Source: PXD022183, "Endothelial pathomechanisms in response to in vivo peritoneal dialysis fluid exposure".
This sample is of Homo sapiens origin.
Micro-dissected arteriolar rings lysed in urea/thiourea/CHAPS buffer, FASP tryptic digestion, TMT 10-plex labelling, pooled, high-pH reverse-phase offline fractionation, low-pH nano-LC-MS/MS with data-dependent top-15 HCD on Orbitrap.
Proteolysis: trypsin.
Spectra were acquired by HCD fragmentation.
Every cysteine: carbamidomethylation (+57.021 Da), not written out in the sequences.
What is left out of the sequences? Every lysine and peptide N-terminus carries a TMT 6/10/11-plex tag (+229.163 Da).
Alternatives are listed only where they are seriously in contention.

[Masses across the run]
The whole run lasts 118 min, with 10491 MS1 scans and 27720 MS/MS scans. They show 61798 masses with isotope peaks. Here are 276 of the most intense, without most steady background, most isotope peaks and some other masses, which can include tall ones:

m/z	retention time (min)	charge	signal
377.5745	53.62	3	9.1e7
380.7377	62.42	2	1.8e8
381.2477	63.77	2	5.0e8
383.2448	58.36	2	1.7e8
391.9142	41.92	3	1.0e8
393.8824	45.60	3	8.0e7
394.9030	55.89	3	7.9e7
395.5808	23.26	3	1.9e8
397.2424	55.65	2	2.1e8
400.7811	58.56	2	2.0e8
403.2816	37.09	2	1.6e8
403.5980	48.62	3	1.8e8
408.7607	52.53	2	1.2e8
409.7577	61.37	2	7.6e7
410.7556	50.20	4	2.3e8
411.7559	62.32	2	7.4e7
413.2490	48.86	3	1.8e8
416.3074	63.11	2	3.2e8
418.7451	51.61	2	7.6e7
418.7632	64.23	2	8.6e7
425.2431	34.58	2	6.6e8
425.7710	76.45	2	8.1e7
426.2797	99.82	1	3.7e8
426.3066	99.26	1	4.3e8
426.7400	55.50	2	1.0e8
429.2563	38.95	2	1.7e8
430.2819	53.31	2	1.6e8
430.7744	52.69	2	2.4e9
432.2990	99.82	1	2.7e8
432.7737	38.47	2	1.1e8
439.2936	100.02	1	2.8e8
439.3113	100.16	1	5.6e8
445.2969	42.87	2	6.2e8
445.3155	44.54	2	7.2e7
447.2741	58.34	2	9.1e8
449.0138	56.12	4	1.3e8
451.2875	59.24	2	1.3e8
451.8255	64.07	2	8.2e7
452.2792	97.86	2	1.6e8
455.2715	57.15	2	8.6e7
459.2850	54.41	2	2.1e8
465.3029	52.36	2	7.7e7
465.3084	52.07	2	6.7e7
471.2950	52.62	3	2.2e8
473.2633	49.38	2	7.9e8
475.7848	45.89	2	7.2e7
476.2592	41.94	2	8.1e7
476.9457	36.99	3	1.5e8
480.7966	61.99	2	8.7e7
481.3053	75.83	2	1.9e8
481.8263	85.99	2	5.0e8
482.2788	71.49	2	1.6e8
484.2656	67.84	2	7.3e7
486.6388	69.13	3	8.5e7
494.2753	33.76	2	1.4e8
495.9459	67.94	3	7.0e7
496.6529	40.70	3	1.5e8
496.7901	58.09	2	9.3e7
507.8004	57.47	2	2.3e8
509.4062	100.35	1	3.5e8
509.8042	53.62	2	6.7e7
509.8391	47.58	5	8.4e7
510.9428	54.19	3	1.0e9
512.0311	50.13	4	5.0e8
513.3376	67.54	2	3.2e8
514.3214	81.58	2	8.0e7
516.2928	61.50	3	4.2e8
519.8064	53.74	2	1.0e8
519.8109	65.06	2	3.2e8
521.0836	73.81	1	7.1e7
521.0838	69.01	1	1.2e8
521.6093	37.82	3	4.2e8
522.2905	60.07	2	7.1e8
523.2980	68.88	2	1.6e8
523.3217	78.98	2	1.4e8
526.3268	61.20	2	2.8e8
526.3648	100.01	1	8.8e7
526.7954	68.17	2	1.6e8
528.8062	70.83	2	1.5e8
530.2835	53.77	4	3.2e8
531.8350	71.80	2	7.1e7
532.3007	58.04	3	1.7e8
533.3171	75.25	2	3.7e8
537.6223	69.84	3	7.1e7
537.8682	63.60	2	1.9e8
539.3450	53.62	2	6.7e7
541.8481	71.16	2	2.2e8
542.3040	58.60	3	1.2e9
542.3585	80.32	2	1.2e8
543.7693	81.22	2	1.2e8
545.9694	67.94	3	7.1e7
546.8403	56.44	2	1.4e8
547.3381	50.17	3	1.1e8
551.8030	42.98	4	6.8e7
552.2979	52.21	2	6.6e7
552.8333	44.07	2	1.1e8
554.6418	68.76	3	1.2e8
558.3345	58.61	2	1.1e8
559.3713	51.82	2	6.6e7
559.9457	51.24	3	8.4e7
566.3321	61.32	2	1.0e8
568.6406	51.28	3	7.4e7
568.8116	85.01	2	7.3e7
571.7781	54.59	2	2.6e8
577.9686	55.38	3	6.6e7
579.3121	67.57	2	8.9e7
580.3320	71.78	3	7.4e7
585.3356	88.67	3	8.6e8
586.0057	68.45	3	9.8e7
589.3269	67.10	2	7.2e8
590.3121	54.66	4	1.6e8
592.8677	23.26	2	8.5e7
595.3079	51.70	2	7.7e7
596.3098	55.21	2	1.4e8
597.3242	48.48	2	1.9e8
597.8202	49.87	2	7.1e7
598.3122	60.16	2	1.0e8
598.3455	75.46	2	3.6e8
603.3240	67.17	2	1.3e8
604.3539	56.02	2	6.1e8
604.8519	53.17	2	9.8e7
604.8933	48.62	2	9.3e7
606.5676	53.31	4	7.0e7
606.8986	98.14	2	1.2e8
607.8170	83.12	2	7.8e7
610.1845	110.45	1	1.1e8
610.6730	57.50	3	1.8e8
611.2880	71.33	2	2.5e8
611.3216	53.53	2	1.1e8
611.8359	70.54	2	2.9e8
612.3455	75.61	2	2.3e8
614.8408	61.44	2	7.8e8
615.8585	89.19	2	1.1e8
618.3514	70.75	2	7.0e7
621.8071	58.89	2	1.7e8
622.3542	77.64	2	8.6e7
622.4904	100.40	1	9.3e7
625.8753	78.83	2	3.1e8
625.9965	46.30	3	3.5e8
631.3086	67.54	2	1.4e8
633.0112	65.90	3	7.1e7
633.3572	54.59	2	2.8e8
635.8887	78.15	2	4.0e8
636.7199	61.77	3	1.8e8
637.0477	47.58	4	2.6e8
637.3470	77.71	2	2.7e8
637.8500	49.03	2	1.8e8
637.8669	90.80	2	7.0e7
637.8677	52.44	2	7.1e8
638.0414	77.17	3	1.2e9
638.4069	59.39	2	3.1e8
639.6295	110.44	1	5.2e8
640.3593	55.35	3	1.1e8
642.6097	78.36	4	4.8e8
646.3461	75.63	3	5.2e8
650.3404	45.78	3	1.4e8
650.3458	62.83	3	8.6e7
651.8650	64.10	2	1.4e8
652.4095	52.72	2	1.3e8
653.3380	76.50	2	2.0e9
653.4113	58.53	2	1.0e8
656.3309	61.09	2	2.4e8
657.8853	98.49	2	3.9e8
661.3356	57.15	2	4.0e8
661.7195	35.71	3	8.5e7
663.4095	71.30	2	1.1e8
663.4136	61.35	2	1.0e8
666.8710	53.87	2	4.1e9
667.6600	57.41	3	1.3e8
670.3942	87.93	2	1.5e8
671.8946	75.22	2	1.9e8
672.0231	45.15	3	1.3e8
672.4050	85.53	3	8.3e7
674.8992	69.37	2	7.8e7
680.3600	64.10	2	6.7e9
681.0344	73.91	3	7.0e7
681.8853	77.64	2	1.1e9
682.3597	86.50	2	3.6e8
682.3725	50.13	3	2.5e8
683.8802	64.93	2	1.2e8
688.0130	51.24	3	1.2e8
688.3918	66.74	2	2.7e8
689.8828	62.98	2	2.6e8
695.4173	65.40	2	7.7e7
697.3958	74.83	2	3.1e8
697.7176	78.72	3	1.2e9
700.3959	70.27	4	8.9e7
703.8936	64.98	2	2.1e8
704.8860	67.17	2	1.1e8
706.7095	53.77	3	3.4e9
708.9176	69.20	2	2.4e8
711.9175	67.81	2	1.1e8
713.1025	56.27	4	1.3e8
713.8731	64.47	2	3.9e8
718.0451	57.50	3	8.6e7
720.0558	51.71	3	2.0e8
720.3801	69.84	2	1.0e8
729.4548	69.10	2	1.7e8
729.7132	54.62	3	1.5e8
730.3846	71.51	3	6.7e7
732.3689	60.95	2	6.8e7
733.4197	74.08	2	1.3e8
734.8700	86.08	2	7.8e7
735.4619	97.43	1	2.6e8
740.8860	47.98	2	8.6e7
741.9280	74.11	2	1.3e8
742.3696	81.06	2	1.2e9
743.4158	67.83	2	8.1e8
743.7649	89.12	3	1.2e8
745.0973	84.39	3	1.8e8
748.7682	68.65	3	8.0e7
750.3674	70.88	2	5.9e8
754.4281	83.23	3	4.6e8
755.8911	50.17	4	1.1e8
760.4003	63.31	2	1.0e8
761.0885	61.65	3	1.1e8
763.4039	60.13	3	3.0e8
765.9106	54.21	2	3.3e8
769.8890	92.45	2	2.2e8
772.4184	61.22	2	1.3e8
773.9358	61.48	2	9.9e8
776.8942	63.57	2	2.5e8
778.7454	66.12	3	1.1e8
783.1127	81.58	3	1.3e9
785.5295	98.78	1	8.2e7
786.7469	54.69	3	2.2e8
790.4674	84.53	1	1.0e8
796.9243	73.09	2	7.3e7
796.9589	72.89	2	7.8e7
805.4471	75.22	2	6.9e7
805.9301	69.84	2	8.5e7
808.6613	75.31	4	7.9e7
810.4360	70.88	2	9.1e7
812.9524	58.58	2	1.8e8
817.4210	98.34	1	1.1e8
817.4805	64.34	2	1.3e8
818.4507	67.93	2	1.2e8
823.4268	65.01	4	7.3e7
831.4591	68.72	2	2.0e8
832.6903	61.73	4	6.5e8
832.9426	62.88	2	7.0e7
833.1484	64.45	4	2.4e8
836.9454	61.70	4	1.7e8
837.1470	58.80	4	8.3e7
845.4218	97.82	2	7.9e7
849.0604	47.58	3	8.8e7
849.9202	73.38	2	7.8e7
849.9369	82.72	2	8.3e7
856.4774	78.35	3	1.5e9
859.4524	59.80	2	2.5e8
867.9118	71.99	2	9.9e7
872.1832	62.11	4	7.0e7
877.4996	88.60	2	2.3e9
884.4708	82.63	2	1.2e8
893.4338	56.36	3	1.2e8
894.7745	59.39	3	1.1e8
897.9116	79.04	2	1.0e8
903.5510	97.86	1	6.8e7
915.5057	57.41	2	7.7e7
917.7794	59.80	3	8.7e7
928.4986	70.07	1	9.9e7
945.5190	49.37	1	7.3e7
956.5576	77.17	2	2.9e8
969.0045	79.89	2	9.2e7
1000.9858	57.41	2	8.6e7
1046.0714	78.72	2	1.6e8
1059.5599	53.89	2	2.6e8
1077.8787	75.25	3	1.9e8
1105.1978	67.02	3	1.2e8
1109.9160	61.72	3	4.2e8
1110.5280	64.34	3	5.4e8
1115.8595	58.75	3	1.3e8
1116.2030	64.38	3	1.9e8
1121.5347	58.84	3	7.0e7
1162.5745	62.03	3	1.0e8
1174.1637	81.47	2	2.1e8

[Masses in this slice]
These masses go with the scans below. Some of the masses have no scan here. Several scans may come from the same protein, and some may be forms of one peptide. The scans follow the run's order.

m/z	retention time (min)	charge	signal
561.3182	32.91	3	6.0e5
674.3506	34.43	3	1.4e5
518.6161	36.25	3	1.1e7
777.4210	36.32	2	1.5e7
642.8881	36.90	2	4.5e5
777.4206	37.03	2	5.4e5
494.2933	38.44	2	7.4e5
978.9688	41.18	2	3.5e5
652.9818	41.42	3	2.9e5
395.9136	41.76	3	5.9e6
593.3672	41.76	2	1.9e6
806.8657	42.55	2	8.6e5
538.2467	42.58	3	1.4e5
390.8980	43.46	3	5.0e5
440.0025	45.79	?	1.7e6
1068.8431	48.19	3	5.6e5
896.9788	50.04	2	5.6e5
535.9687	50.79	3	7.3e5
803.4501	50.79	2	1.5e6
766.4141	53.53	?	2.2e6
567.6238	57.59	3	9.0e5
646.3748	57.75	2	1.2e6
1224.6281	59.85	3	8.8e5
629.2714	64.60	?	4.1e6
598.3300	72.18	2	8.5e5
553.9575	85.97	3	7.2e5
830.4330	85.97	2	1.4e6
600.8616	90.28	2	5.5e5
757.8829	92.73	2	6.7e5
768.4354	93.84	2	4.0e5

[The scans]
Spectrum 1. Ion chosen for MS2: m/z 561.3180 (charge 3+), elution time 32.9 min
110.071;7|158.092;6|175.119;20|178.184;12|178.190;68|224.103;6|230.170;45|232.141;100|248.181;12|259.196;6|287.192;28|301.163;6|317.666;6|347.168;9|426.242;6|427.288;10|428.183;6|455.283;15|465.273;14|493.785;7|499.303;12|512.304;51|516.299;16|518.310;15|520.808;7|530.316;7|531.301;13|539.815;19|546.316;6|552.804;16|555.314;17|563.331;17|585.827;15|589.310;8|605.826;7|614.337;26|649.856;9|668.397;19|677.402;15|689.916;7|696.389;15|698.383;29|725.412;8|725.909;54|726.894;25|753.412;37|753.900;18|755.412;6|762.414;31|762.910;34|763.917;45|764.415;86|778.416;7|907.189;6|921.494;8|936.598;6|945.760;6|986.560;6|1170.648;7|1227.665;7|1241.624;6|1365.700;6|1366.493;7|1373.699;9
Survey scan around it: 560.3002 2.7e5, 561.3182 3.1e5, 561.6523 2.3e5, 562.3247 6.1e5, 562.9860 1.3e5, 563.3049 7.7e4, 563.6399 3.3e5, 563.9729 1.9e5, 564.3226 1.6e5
Proposed peptide: GPAGPSGPAGKDGR, probability 99%
Annotated peaks:
158.092: y1-NH3
175.119: y1
230.170: cleaved tag
232.141: y2
259.196: a1
287.192: b1
347.168: y3
427.288: a3
455.283: b3
465.273: y7^2
493.785: y8^2
512.304: b4
530.316: internal GKD
555.314: p-H2O^3
585.827: y10^2
605.826: y11-NH3^2
614.337: y11^2
649.856: y12^2
668.397: b11^2
696.389: b6
698.383: y13^2
725.412: a7
725.909: b12^2
753.412: b7
921.494: b9
986.560: y8
1170.648: y10
1227.665: y11

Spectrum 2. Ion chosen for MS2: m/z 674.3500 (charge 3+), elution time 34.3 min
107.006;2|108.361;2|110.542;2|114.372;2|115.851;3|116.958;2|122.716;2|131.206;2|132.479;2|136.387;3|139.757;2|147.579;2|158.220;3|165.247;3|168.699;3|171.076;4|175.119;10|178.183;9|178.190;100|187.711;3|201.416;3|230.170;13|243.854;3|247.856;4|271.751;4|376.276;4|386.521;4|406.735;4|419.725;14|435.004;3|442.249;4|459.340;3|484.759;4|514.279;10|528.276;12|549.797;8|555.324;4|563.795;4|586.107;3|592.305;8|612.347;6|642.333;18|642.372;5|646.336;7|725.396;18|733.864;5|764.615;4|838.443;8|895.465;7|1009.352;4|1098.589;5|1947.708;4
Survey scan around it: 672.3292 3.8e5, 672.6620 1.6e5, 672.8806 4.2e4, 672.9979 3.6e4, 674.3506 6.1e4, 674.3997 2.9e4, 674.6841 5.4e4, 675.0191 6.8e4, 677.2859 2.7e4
Proposed peptide: RGPNGEAGSAGP[+15.9949]P[+15.9949]GPP[+15.9949]GLR, probability 35% or none of these, probability 65%
Annotated peaks:
175.119: y1
230.170: cleaved tag
419.725: y8^2
484.759: b8^2
528.276: b9^2
555.324: y5
563.795: b10^2
592.305: b11^2
612.347: y6
725.396: y7
733.864: b14^2
838.443: y8
895.465: y9

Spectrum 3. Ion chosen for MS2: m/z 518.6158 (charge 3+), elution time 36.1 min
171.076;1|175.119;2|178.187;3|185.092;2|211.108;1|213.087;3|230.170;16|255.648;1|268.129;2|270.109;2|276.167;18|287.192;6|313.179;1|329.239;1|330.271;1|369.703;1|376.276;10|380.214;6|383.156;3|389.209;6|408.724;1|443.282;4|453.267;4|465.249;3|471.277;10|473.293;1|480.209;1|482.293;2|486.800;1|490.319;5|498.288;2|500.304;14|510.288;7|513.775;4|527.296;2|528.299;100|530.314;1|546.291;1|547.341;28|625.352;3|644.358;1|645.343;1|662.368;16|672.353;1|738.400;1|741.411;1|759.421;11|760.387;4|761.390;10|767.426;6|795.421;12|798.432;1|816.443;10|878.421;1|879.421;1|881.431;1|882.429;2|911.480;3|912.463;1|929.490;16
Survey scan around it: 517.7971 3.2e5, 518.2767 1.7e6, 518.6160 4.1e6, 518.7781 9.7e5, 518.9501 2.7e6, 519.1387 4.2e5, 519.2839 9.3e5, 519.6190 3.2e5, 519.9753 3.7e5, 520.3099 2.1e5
Proposed peptide: GPSGPP[+15.9949]GPDGNK, probability 90%
Annotated peaks:
171.076: internal P[+15.9949]G
185.092: internal PS
211.108: internal PP[+15.9949]
213.087: internal PD
230.170: cleaved tag
268.129: internal GPP[+15.9949]
270.109: internal GPD
287.192: b1
376.276: y1
380.214: y5^2
383.156: internal P[+15.9949]GPD
408.724: y6^2
443.282: a3
453.267: b3-H2O
465.249: y7^2
471.277: b3
473.293: y2-NH3
480.209: internal PP[+15.9949]GPD
490.319: y2
500.304: a4
510.288: b4-H2O
513.775: y8^2
528.299: b4
530.314: y3-NH3
547.341: y3
625.352: b5
644.358: y4-H2O
645.343: y4-NH3
662.368: y4
738.400: b6
741.411: y5-H2O
759.421: y5
767.426: a7
795.421: b7
798.432: y6-H2O
816.443: y6
911.480: y7-H2O
912.463: y7-NH3
929.490: y7

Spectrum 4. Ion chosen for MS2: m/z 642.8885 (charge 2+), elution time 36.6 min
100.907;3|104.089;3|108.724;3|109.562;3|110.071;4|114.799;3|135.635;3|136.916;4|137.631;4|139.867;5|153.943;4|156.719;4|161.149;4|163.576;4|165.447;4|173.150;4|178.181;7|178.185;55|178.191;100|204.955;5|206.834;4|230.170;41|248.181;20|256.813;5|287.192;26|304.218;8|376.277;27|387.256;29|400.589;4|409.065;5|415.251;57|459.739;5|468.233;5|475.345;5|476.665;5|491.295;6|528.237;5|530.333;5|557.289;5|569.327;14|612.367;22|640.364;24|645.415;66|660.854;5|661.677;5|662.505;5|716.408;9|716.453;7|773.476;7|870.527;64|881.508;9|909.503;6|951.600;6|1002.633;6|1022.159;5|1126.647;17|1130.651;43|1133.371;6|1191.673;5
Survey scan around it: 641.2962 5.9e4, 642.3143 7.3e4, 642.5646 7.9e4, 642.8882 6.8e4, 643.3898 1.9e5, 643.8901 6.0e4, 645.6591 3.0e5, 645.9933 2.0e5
Proposed peptide: GQPGAP[+15.9949]GVK, probability 75% or none of these, probability 25%
Annotated peaks:
230.170: cleaved tag
287.192: b1
376.277: y1
387.256: a2
415.251: b2
475.345: y2
569.327: b4
612.367: a5
640.364: b5
645.415: y4
716.453: y5
773.476: y6
870.527: y7
881.508: a8
909.503: b8

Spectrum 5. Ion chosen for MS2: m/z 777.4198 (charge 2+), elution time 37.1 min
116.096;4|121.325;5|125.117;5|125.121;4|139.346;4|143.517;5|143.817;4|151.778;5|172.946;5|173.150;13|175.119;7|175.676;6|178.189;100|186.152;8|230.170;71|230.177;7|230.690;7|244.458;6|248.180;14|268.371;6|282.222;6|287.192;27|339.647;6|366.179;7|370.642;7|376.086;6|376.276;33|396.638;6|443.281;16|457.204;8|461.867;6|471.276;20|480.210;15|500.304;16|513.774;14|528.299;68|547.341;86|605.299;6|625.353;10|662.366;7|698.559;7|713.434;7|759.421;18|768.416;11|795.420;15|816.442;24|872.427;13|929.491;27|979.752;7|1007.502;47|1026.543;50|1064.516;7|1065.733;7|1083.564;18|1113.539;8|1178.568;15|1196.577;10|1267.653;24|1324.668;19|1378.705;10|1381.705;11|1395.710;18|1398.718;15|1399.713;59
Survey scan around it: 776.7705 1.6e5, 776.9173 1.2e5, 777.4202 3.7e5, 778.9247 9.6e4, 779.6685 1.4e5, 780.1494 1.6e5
The same neutral mass as scan 3, in a different charge state. Shared peaks include that scan's b7, y1, y3, y4, y5, y6, y7 and y8^2.
Proposed peptide: GPSGPP[+15.9949]GPDGNK, probability 90%
Annotated peaks:
230.170: cleaved tag
287.192: b1
376.276: y1
443.281: a3
471.276: b3
480.210: internal PP[+15.9949]GPD
500.304: a4
513.774: y8^2
528.299: b4
547.341: y3
625.353: b5
662.366: y4
759.421: y5
768.416: p-H2O^2
795.420: b7
816.442: y6
929.491: y7
1007.502: b9
1026.543: y8
1064.516: b10
1083.564: y9
1178.568: b11
1267.653: y11

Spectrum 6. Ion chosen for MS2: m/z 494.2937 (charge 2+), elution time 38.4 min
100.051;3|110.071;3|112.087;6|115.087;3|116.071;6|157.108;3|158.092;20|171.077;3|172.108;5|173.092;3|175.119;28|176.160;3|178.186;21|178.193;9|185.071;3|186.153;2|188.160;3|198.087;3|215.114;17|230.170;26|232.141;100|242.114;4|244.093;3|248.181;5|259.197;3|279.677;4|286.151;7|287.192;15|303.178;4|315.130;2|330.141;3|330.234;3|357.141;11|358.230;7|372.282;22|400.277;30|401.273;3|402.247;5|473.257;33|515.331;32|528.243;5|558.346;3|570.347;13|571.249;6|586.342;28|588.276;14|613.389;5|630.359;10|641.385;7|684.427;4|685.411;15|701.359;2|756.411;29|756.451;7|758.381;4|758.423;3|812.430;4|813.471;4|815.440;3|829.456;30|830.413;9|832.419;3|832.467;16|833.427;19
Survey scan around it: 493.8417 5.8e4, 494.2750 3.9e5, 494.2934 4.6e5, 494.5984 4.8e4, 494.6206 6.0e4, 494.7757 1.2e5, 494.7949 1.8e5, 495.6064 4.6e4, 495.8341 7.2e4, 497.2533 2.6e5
Proposed peptide: QDIVAGR, probability 99%
Annotated peaks:
112.087: immonium R-NH3
157.108: y1-H2O
158.092: y1-NH3
175.119: y1
215.114: y2-NH3
230.170: cleaved tag
232.141: y2
286.151: y3-NH3
303.178: y3
330.234: a1
358.230: b1
402.247: y4
473.257: b2
515.331: y5
558.346: a3
586.342: b3
630.359: y6
685.411: b4
756.451: b5
813.471: b6

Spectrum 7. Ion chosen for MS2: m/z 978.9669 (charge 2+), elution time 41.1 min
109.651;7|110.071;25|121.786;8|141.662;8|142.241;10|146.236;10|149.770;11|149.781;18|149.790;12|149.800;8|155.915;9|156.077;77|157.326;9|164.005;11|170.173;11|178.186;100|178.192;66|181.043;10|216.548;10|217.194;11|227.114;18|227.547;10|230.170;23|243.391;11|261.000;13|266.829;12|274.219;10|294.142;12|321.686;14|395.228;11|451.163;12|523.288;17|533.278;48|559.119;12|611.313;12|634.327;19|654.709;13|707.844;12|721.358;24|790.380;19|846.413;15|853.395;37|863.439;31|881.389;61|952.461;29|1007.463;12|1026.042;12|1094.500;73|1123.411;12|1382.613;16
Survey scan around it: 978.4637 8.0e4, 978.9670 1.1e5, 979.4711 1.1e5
Proposed peptide: STDTSCVNPPTVQNAH, probability 85% or none of these, probability 15%
Annotated peaks:
110.071: immonium H
156.077: y1
227.114: y2
230.170: cleaved tag
395.228: internal PPTV
523.288: internal PPTVQ
533.278: b3
611.313: internal PTVQNA
634.327: b4
721.358: b5
846.413: y8-NH3
853.395: a6
863.439: y8
881.389: b6
1094.500: b8

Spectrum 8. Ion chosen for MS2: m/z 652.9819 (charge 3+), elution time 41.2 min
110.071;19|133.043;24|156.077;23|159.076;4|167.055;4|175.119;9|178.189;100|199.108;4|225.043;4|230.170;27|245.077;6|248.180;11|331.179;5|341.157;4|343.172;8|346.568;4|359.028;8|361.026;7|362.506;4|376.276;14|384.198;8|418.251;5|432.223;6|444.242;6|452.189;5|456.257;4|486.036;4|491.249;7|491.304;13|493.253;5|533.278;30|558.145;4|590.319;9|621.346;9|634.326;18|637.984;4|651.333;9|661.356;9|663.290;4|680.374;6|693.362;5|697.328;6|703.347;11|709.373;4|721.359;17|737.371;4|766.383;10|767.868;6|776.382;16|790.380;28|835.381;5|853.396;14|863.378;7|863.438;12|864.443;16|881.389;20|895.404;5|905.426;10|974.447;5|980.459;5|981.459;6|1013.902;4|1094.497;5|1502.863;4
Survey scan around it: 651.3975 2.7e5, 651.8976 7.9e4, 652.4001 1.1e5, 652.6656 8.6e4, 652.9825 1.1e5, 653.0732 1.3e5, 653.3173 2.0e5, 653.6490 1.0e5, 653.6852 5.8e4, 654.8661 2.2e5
Same neutral mass as scan 7, at another charge and at about the same time. Recurring here: that scan's b3, b4, b5, b6, b8, y1 and y8.
Proposed peptide: STDTSCVNPPTVQNAH, probability 99%
Annotated peaks:
110.071: immonium H
133.043: immonium C(cam)
156.077: y1
230.170: cleaved tag
341.157: y3
418.251: b2
432.223: y8^2
452.189: y4-NH3
533.278: b3
634.326: b4
693.362: a5
703.347: b5-H2O
721.359: b5
766.383: y7
853.396: a6
863.378: b6-H2O
863.438: y8
881.389: b6
980.459: b7
981.459: b7 isotope
1094.497: b8

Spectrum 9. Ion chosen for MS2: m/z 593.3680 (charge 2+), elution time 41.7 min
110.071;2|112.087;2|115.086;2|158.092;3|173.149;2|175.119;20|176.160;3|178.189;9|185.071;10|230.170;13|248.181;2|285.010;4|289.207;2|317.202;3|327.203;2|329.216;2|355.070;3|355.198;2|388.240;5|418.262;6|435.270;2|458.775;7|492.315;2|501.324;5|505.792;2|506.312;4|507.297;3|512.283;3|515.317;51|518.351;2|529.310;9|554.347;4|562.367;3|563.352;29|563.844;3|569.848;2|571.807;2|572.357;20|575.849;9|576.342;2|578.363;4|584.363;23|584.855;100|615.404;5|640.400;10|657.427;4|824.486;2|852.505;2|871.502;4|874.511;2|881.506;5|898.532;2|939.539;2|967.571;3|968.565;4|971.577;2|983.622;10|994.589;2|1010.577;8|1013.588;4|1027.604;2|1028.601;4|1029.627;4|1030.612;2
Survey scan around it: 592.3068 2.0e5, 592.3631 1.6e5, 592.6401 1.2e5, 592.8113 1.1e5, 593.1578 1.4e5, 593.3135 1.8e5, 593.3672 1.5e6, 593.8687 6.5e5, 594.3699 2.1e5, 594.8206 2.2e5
Proposed peptide: SALRPSGLR, probability 99%
Annotated peaks:
112.087: immonium R-NH3
158.092: y1-NH3
175.119: y1
230.170: cleaved tag
289.207: a1
317.202: b1
329.216: b4^2
355.198: internal PSGL
388.240: b2
435.270: y8^2
501.324: b3
506.312: b8^2
512.283: y5-NH3
529.310: y5
584.363: p-H2O^2
584.855: p-NH3^2
640.400: b4-NH3
657.427: b4
824.486: b6-NH3
852.505: y8-NH3
881.506: b7-NH3
898.532: b7
994.589: b8-NH3

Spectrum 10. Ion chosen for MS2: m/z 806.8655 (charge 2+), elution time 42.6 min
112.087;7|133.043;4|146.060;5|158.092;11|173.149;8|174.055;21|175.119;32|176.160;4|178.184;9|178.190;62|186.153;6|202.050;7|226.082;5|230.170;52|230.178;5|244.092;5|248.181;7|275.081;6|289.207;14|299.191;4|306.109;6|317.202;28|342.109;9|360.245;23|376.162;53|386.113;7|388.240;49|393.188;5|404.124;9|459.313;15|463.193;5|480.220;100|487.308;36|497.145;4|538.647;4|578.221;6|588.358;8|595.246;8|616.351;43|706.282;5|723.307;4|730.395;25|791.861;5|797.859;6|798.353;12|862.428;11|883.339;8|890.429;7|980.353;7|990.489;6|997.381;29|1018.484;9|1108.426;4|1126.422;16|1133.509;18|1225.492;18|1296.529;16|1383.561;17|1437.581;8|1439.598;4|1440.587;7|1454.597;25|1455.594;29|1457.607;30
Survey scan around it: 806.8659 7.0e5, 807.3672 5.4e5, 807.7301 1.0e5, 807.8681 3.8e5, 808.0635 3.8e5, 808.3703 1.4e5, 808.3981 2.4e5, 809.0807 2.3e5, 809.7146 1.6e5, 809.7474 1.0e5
Proposed peptide: SAVENCQDSW[+31.9898]R, probability 90%
Annotated peaks:
112.087: immonium R-NH3
133.043: immonium C(cam)
158.092: y1-NH3
175.119: y1
226.082: internal EN-H2O
230.170: cleaved tag
244.092: internal EN
275.081: internal NC
289.207: a1
306.109: internal SW[+31.9898]
317.202: b1
360.245: a2
376.162: y2-NH3
386.113: internal ENC-H2O
388.240: b2
393.188: y2
404.124: internal ENC
459.313: a3
463.193: y3-NH3
480.220: y3
487.308: b3
578.221: y4-NH3
588.358: a4
595.246: y4
616.351: b4
706.282: y5-NH3
723.307: y5
730.395: b5
797.859: p-H2O^2
798.353: p-NH3^2
862.428: a6
883.339: y6
890.429: b6
980.353: y7-NH3
990.489: a7
997.381: y7
1018.484: b7
1126.422: y8
1133.509: b8
1225.492: y9
1296.529: y10

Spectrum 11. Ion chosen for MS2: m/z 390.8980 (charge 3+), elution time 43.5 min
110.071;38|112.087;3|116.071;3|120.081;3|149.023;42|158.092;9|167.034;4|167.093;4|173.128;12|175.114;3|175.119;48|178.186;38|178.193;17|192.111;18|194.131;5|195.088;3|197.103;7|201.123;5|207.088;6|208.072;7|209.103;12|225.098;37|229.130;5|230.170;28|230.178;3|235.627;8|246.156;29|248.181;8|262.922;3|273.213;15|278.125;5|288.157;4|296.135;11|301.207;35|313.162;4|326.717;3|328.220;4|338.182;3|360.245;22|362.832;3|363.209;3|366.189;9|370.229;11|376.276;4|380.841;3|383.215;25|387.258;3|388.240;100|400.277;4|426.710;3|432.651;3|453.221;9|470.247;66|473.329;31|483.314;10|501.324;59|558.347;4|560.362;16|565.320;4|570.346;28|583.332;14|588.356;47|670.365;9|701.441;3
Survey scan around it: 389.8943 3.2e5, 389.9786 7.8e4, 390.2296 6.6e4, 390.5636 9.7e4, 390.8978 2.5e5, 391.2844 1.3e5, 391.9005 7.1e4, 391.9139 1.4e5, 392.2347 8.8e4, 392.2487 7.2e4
Proposed peptide: ASLSLSHAR, probability 99%
Annotated peaks:
110.071: immonium H
112.087: immonium R-NH3
158.092: y1-NH3
173.128: internal SL-CO
175.119: y1
192.111: y3^2
197.103: internal SH-CO
201.123: internal SL
207.088: internal SH-H2O
209.103: internal HA
225.098: internal SH
229.130: y2-NH3
230.170: cleaved tag
235.627: y4^2
246.156: y2
273.213: a1
278.125: internal SHA-H2O
288.157: internal SLS
296.135: internal SHA
301.207: b1
338.182: internal LSH
360.245: a2
366.189: y3-NH3
370.229: b2-H2O
383.215: y3
388.240: b2
453.221: y4-NH3
470.247: y4
473.329: a3
483.314: b3-H2O
501.324: b3
560.362: a4
565.320: y5-H2O
570.346: b4-H2O
583.332: y5
588.356: b4
670.365: y6
701.441: b5

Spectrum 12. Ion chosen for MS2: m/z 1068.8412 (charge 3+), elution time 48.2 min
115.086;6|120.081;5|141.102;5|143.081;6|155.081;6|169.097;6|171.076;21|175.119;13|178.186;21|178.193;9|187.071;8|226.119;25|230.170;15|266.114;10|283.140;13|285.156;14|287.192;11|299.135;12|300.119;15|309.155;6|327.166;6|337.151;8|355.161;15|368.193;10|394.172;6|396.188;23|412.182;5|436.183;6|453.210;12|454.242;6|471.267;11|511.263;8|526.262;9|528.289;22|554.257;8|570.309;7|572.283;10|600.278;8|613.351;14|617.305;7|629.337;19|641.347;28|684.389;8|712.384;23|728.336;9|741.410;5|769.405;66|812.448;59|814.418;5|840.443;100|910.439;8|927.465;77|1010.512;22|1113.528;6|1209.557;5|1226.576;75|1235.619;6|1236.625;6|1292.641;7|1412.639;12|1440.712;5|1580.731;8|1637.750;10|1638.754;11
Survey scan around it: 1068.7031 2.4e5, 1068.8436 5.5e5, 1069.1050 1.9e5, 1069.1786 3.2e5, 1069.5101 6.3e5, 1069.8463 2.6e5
Proposed peptide: GP[+15.9949]P[+15.9949]GAAGAP[+15.9949]GPQGFQGPAGEP[+15.9949]GEP[+15.9949]GQTGPAGAR, probability 75% or none of these, probability 25%
Annotated peaks:
115.086: internal AA-CO
120.081: immonium F
141.102: internal PA-CO
143.081: internal AA
155.081: internal GP
169.097: internal PA
171.076: internal P[+15.9949]G
175.119: y1
187.071: internal GE
226.119: internal PQ
230.170: cleaved tag
283.140: internal GPQ
287.192: b1
299.135: internal P[+15.9949]GQ
300.119: internal GEP[+15.9949]
327.166: internal TGPA
355.161: internal P[+15.9949]P[+15.9949]GA
396.188: internal P[+15.9949]GPQ
453.210: internal P[+15.9949]GPQG
454.242: y5-NH3
471.267: y5
511.263: y6-NH3
528.289: y6
554.257: internal P[+15.9949]GQTGP
570.309: b4
600.278: internal P[+15.9949]GPQGF
613.351: a5
629.337: y7
641.347: b5
684.389: a6
712.384: b6
741.410: a7
769.405: b7
812.448: a8
814.418: y9
840.443: b8
910.439: y10-NH3
927.465: y10
1010.512: b10
1113.528: y12
1209.557: y13-NH3
1226.576: y13
1235.619: b12
1236.625: b12 isotope
1292.641: b13
1412.639: y15
1580.731: y17
1637.750: y18
1638.754: y18 isotope

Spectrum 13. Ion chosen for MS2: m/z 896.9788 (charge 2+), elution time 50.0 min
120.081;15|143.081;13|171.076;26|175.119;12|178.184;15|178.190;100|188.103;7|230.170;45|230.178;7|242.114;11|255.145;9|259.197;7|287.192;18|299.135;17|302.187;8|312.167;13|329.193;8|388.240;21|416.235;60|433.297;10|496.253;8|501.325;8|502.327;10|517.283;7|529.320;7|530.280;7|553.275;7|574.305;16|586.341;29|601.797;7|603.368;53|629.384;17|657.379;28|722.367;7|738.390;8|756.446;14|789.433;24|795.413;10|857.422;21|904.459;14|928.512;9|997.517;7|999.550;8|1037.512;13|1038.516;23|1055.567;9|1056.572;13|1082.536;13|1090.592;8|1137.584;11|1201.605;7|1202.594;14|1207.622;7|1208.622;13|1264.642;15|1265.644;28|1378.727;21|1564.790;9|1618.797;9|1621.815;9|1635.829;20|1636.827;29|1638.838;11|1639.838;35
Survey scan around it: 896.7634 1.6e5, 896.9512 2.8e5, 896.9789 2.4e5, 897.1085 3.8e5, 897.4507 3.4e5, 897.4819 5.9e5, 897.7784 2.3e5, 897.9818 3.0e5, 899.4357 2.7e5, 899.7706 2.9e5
Proposed peptide: GEIGAVGNAGPAGP[+15.9949]AGPR, probability 70% or none of these, probability 30%
Annotated peaks:
175.119: y1
230.170: cleaved tag
242.114: internal AGP[+15.9949]
255.145: y2-NH3
259.197: a1
287.192: b1
299.135: internal GP[+15.9949]AG
312.167: y3-NH3
329.193: y3
388.240: a2
416.235: b2
496.253: y5-NH3
501.325: a3
529.320: b3
553.275: y6-NH3
586.341: b4
629.384: a5
657.379: b5
738.390: y8
756.446: b6
795.413: y9
1037.512: y12
1055.567: b10
1207.622: y14
1264.642: y15

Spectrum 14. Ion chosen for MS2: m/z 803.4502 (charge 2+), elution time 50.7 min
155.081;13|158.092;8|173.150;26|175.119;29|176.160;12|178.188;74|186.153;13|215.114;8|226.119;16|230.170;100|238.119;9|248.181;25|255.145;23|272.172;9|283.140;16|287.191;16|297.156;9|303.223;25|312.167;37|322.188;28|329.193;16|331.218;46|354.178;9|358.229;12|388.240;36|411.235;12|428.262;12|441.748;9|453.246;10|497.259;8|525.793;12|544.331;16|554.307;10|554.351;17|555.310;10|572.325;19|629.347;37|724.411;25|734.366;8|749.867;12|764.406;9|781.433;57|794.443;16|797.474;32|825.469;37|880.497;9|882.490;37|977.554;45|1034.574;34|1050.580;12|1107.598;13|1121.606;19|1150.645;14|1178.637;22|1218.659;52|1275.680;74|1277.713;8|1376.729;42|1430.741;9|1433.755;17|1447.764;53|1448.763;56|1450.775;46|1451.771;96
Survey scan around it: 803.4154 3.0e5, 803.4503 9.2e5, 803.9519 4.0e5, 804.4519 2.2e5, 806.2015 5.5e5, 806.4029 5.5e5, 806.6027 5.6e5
Proposed peptide: TGPSGPVGPAGAVGPR, probability 99%
Annotated peaks:
155.081: internal GP
158.092: y1-NH3
175.119: y1
226.119: internal GPA
230.170: cleaved tag
255.145: y2-NH3
272.172: y2
283.140: internal GPAG
297.156: internal PAGA
303.223: a1
312.167: y3-NH3
329.193: y3
331.218: b1
388.240: b2
411.235: y4-NH3
428.262: y4
453.246: internal PAGAVG
544.331: a4
572.325: b4
629.347: b5
724.411: y8
764.406: y9-NH3
781.433: y9
794.443: p-H2O^2
797.474: a7
825.469: b7
880.497: y10
882.490: b8
977.554: y11
1034.574: y12
1050.580: b10
1107.598: b11
1121.606: y13
1150.645: a12
1178.637: b12
1218.659: y14
1275.680: y15
1277.713: b13

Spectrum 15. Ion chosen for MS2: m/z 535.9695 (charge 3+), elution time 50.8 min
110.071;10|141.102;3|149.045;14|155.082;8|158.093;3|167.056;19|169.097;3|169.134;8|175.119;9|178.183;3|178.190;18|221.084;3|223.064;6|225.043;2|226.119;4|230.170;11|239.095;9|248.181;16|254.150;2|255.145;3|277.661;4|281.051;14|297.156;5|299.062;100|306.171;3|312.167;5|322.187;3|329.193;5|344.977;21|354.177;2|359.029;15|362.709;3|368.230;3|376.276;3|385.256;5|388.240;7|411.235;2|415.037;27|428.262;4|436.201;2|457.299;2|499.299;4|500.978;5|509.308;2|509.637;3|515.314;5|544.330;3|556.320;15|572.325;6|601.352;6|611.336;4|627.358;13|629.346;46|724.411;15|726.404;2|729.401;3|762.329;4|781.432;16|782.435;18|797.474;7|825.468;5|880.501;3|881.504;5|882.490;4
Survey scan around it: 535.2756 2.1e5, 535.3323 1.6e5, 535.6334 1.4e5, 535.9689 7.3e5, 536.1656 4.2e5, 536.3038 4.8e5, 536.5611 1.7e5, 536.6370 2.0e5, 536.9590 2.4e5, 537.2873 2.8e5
Same neutral mass as scan 14, in a different charge state and at about the same time. Shared peaks include that scan's b7, b8, y1, y3, y4, y8, y9 and y10.
Proposed peptide: TGPSGPVGPAGAVGPR, probability 99%
Annotated peaks:
158.093: y1-NH3
175.119: y1
226.119: internal GPA
230.170: cleaved tag
254.150: internal GPV
255.145: y2-NH3
297.156: internal PAGA
312.167: y3-NH3
329.193: y3
362.709: y8^2
388.240: b2
411.235: y4-NH3
428.262: y4
457.299: a3
499.299: y5
544.330: a4
556.320: y6
572.325: b4
601.352: a5
611.336: b5-H2O
627.358: y7
629.346: b5
724.411: y8
726.404: b6
781.432: y9
797.474: a7
825.468: b7
880.501: y10
882.490: b8

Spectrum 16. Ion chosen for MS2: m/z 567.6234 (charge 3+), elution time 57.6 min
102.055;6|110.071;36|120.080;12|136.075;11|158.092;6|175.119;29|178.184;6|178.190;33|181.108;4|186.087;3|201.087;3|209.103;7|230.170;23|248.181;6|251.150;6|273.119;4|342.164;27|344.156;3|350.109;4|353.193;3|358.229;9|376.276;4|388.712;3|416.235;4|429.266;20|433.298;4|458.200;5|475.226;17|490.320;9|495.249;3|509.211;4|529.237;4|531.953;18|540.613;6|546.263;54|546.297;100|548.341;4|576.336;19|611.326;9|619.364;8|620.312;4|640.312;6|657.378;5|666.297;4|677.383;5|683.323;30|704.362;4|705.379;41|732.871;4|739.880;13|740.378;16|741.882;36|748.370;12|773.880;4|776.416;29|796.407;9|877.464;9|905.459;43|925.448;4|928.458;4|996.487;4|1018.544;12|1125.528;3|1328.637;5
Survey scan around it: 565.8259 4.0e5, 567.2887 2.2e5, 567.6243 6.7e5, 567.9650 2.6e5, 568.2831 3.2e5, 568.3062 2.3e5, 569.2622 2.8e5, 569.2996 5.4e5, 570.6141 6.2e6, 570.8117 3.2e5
Proposed peptide: QAFEAELHANADR, probability 99%
Annotated peaks:
102.055: immonium E
110.071: immonium H
120.080: immonium F
158.092: y1-NH3
175.119: y1
181.108: internal HA-CO
186.087: internal AN
201.087: internal EA
209.103: internal HA
230.170: cleaved tag
251.150: internal LH
273.119: y2-NH3
342.164: y6^2
344.156: y3-NH3
358.229: b1
429.266: b2
458.200: y4-NH3
475.226: y4
529.237: y5-NH3
546.263: y5
548.341: a3
576.336: b3
666.297: y6-NH3
677.383: a4
683.323: y6
705.379: b4
776.416: b5
796.407: y7
877.464: a6
905.459: b6
925.448: y8
996.487: y9
1018.544: b7
1125.528: y10

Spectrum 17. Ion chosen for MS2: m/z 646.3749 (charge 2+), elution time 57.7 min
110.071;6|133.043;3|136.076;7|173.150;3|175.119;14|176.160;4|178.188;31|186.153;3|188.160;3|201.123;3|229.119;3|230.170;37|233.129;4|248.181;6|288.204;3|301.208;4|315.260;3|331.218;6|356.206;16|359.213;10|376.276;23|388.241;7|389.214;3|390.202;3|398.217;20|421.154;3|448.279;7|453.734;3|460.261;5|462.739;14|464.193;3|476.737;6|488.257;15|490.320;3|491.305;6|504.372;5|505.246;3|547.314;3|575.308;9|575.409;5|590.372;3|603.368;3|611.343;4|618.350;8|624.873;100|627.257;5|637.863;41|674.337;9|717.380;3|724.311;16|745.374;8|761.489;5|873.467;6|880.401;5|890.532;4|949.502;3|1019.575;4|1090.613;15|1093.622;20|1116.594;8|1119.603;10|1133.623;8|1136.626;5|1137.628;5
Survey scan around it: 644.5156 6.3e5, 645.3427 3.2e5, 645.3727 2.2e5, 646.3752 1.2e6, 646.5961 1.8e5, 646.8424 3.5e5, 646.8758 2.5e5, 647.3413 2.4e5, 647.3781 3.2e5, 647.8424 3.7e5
Proposed peptide: ICEGINK, probability 90%
Annotated peaks:
133.043: immonium C(cam)
230.170: cleaved tag
315.260: a1
376.276: y1
490.320: y2
637.863: p-NH3^2
949.502: y6

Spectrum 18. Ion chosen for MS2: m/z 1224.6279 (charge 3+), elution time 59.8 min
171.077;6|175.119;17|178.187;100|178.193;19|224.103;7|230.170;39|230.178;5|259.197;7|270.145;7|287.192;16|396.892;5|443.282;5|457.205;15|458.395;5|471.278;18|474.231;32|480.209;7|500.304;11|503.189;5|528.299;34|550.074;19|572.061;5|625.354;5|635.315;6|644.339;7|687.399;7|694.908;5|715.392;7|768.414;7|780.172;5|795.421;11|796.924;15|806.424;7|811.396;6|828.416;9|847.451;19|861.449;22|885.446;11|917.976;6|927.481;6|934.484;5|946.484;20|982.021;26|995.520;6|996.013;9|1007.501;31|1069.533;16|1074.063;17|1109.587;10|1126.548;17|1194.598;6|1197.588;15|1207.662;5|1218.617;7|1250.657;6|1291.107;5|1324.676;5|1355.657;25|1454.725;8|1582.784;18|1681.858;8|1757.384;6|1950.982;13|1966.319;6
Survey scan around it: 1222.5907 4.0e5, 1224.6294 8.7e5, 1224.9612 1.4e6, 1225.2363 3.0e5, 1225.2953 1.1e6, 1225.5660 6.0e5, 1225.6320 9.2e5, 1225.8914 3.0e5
Compared with scan 3, this peptide measures about 2118.04 Da heavier. The peaks in common include scan 3's b1, b3, b4, b5 and b7.
Proposed peptide: GPSGPP[+15.9949]GPDGNKGEP[+15.9949]GVVGAVGTAGPSGPSGLP[+15.9949]GER, probability 70% or none of these, probability 30%
Annotated peaks:
171.077: internal P[+15.9949]G
175.119: y1
230.170: cleaved tag
259.197: a1
270.145: internal P[+15.9949]GV
287.192: b1
443.282: a3
457.205: y4-NH3
471.278: b3
474.231: y4
480.209: internal PP[+15.9949]GPD
500.304: a4
528.299: b4
625.354: b5
644.339: y6
768.414: b12^2
795.421: b7
796.924: b13^2
811.396: y8-NH3
828.416: y8
861.449: b14^2
885.446: y9
917.976: b15^2
946.484: b16^2
996.013: b17^2
1007.501: b9
1069.533: y11
1074.063: b19^2
1109.587: b20^2
1126.548: y12
1197.588: y13
1218.617: p-H2O^3
1324.676: y27-NH3^2
1355.657: y15
1454.725: y16
1582.784: y18
1681.858: y19
1950.982: y22

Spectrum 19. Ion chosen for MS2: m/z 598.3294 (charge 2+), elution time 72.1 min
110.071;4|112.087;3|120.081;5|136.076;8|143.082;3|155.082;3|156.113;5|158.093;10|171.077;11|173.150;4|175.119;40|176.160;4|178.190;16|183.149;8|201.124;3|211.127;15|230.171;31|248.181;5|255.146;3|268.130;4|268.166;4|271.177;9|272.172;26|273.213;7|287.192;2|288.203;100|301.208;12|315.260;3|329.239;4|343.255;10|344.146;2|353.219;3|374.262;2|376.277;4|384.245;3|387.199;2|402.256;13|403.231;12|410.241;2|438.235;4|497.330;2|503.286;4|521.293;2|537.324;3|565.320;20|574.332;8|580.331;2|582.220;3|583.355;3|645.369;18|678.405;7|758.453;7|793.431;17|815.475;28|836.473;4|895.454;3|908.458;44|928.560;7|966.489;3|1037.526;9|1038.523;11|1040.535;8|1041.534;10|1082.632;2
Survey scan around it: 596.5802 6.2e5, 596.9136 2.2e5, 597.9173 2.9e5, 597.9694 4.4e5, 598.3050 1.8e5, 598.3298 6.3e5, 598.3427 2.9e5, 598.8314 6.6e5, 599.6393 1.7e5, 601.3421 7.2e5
Proposed peptide: ATYLDDLR, probability 99%
Annotated peaks:
112.087: immonium R-NH3
136.076: immonium Y
158.093: y1-NH3
175.119: y1
230.171: cleaved tag
271.177: y2-NH3
273.213: a1
288.203: y2
301.208: b1
344.146: internal LDD
374.262: a2
384.245: b2-H2O
402.256: b2
403.231: y3
537.324: a3
565.320: b3
678.405: b4
793.431: b5
895.454: y7
908.458: b6

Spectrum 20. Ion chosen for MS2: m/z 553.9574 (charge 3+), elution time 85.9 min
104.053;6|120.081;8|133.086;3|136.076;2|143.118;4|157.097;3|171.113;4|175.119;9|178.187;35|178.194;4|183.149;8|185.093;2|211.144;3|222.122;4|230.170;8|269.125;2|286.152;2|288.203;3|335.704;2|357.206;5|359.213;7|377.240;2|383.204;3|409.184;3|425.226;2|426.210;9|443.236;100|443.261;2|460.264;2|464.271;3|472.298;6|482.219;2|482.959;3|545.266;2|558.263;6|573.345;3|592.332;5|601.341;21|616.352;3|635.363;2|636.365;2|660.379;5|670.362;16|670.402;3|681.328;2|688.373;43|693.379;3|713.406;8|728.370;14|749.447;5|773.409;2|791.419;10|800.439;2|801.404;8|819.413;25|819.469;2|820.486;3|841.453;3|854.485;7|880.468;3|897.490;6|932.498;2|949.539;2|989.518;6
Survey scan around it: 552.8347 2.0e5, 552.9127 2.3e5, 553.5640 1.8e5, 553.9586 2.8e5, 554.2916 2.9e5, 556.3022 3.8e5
Proposed peptide: ELESMIGIDPGNR, probability 99%
Annotated peaks:
104.053: immonium M
143.118: internal IG-CO
171.113: internal IG
175.119: y1
222.122: y4^2
230.170: cleaved tag
269.125: internal PGN
359.213: b1
425.226: y4-H2O
426.210: y4-NH3
443.236: y4
472.298: b2
558.263: y5
573.345: a3
601.341: b3
660.379: a4
670.362: b4-H2O
688.373: b4
728.370: y7
791.419: a5
801.404: b5-H2O
819.413: b5
841.453: y8
932.498: b6
989.518: b7

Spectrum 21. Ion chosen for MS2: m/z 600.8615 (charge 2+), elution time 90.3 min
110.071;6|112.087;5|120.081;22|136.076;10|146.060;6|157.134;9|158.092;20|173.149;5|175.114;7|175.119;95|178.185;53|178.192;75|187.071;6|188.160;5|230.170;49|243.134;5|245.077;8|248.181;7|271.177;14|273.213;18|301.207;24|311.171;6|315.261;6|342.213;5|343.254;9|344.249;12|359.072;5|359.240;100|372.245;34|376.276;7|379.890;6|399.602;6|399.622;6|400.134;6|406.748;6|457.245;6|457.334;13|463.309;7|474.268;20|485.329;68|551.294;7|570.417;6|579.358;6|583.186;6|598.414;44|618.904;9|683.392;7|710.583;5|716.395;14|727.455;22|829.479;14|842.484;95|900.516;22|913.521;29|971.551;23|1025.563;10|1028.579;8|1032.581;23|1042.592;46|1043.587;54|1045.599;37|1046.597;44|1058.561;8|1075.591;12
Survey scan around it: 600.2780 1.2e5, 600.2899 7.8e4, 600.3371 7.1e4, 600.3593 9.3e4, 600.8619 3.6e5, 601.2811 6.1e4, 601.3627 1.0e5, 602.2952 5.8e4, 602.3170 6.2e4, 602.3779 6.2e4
Proposed peptide: AALLEDALR, probability 99%
Annotated peaks:
112.087: immonium R-NH3
158.092: y1-NH3
175.119: y1
187.071: internal DA
230.170: cleaved tag
243.134: internal LE
245.077: internal ED
271.177: y2-NH3
273.213: a1
301.207: b1
342.213: y3-NH3
344.249: a2
359.240: y3
372.245: b2
457.245: y4-NH3
457.334: a3
474.268: y4
485.329: b3
570.417: a4
598.414: b4
716.395: y6
727.455: b5
829.479: y7
842.484: b6
900.516: y8
913.521: b7

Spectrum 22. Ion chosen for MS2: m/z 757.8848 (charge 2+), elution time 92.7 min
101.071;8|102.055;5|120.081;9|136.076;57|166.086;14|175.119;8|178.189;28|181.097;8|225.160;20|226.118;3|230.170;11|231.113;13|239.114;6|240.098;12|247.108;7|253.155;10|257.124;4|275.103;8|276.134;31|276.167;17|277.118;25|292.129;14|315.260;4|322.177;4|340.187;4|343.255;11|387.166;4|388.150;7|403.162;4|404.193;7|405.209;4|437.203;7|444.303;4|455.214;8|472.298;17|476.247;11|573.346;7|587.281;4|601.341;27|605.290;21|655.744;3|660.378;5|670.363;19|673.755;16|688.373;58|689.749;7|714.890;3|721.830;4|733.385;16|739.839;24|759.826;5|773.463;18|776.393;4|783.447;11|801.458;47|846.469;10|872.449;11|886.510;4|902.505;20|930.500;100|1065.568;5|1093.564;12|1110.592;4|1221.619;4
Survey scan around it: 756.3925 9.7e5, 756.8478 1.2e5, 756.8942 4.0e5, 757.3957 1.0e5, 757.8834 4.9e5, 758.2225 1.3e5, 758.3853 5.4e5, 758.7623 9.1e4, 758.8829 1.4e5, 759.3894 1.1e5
Proposed peptide: LEESLEYQQF, probability 99%
Annotated peaks:
101.071: immonium Q
102.055: immonium E
120.081: immonium F
136.076: immonium Y
166.086: y1
230.170: cleaved tag
257.124: internal QQ
276.134: y2-H2O
277.118: y2-NH3
292.129: internal YQ
315.260: a1
343.255: b1
404.193: y3-H2O
444.303: a2
472.298: b2
573.346: a3
601.341: b3
660.378: a4
670.363: b4-H2O
688.373: b4
773.463: a5
783.447: b5-H2O
801.458: b5
902.505: a6
930.500: b6
1065.568: a7
1093.564: b7
1221.619: b8

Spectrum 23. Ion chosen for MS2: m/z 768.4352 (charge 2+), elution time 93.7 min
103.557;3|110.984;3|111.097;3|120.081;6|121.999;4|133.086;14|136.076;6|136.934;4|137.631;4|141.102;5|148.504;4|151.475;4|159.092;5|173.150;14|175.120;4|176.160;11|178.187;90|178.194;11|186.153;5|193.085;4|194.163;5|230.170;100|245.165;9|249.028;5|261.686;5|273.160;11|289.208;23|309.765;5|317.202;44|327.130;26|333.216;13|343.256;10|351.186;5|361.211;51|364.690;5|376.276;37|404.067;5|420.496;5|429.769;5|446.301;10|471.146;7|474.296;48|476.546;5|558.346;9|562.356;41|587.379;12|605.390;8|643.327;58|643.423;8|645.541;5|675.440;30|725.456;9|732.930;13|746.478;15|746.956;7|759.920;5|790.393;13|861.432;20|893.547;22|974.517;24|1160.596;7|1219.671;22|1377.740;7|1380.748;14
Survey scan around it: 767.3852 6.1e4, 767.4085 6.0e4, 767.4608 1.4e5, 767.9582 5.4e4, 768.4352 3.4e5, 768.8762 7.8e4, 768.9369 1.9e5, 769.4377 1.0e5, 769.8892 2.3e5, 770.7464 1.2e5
Proposed peptide: SPNDFALWK, probability 99%
Annotated peaks:
120.081: immonium F
159.092: immonium W
230.170: cleaved tag
289.208: a1
317.202: b1
327.130: internal PND
376.276: y1
562.356: y2
643.327: b4
675.440: y3
746.478: y4
759.920: p-NH3^2
790.393: b5
861.432: b6
893.547: y5
974.517: b7
1160.596: b8
1219.671: y8

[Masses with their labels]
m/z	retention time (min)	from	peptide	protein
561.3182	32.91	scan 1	GPAGPSGPAGKDGR	COL1A2
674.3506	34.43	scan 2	RGPNGEAGSAGP[+15.9949]P[+15.9949]GPP[+15.9949]GLR (only a guess)	COL1A2, if the peptide is right
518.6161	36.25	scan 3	GPSGPP[+15.9949]GPDGNK	COL1A2
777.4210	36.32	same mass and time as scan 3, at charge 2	GPSGPP[+15.9949]GPDGNK	COL1A2
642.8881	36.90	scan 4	GQPGAP[+15.9949]GVK (uncertain)	COL1A2, if the peptide is right
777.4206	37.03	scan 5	GPSGPP[+15.9949]GPDGNK	COL1A2
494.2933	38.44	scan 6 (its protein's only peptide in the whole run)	QDIVAGR	EPB41 (rests on one peptide)
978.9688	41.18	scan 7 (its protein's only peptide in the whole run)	STDTSCVNPPTVQNAH	CFHR1 (rests on one peptide)
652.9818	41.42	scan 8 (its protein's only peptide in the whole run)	STDTSCVNPPTVQNAH	CFHR1 (rests on one peptide)
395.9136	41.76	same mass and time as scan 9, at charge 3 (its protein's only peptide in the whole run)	SALRPSGLR	SHMT1 (rests on one peptide)
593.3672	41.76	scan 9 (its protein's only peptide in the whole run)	SALRPSGLR	SHMT1 (rests on one peptide)
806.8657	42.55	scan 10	SAVENCQDSW[+31.9898]R	PGD
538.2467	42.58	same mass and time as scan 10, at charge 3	SAVENCQDSW[+31.9898]R	PGD
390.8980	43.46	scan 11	ASLSLSHAR	DGLUCY
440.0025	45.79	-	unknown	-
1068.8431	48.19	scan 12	GP[+15.9949]P[+15.9949]GAAGAP[+15.9949]GPQGFQGPAGEP[+15.9949]GEP[+15.9949]GQTGPAGAR (uncertain)	COL1A2, if the peptide is right
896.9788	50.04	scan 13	GEIGAVGNAGPAGP[+15.9949]AGPR (uncertain)	COL1A2, if the peptide is right
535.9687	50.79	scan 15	TGPSGPVGPAGAVGPR	COL1A2
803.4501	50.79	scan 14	TGPSGPVGPAGAVGPR	COL1A2
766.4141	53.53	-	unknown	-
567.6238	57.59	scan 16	QAFEAELHANADR	SPTAN1
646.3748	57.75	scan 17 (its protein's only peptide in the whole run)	ICEGINK	TNFAIP8L3 (rests on one peptide)
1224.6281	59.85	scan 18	GPSGPP[+15.9949]GPDGNKGEP[+15.9949]GVVGAVGTAGPSGPSGLP[+15.9949]GER (uncertain)	COL1A2, if the peptide is right
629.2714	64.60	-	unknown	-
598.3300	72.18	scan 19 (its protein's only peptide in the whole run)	ATYLDDLR	RABGGTA (rests on one peptide)
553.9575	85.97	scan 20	ELESMIGIDPGNR	DGLUCY
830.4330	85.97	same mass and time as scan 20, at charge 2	ELESMIGIDPGNR	DGLUCY
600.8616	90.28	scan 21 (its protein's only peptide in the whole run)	AALLEDALR	MMRN2 (rests on one peptide)
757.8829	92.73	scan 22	LEESLEYQQF	SPTAN1
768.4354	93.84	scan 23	SPNDFALWK	CARS1

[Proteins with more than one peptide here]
- Scans 1, 3, 5, 14 and 15: 3 peptides of Collagen alpha-2(I) chain (COL1A2, P08123). These scans cover residues 610-621, 981-996 and 1054-1067 of its 1366 residues. Scans 2, 4, 12, 13 and 18 may belong here too.
- Scans 11 and 20: 2 peptides of D-glutamate cyclase, mitochondrial (DGLUCY, Q7Z3D6). These scans cover residues 297-309 and 323-331 of its 616 residues.
- Scans 16 and 22: 2 peptides of Spectrin alpha chain, non-erythrocytic 1 (SPTAN1, Q13813). These scans cover residues 1593-1605 and 1866-1875 of its 2472 residues.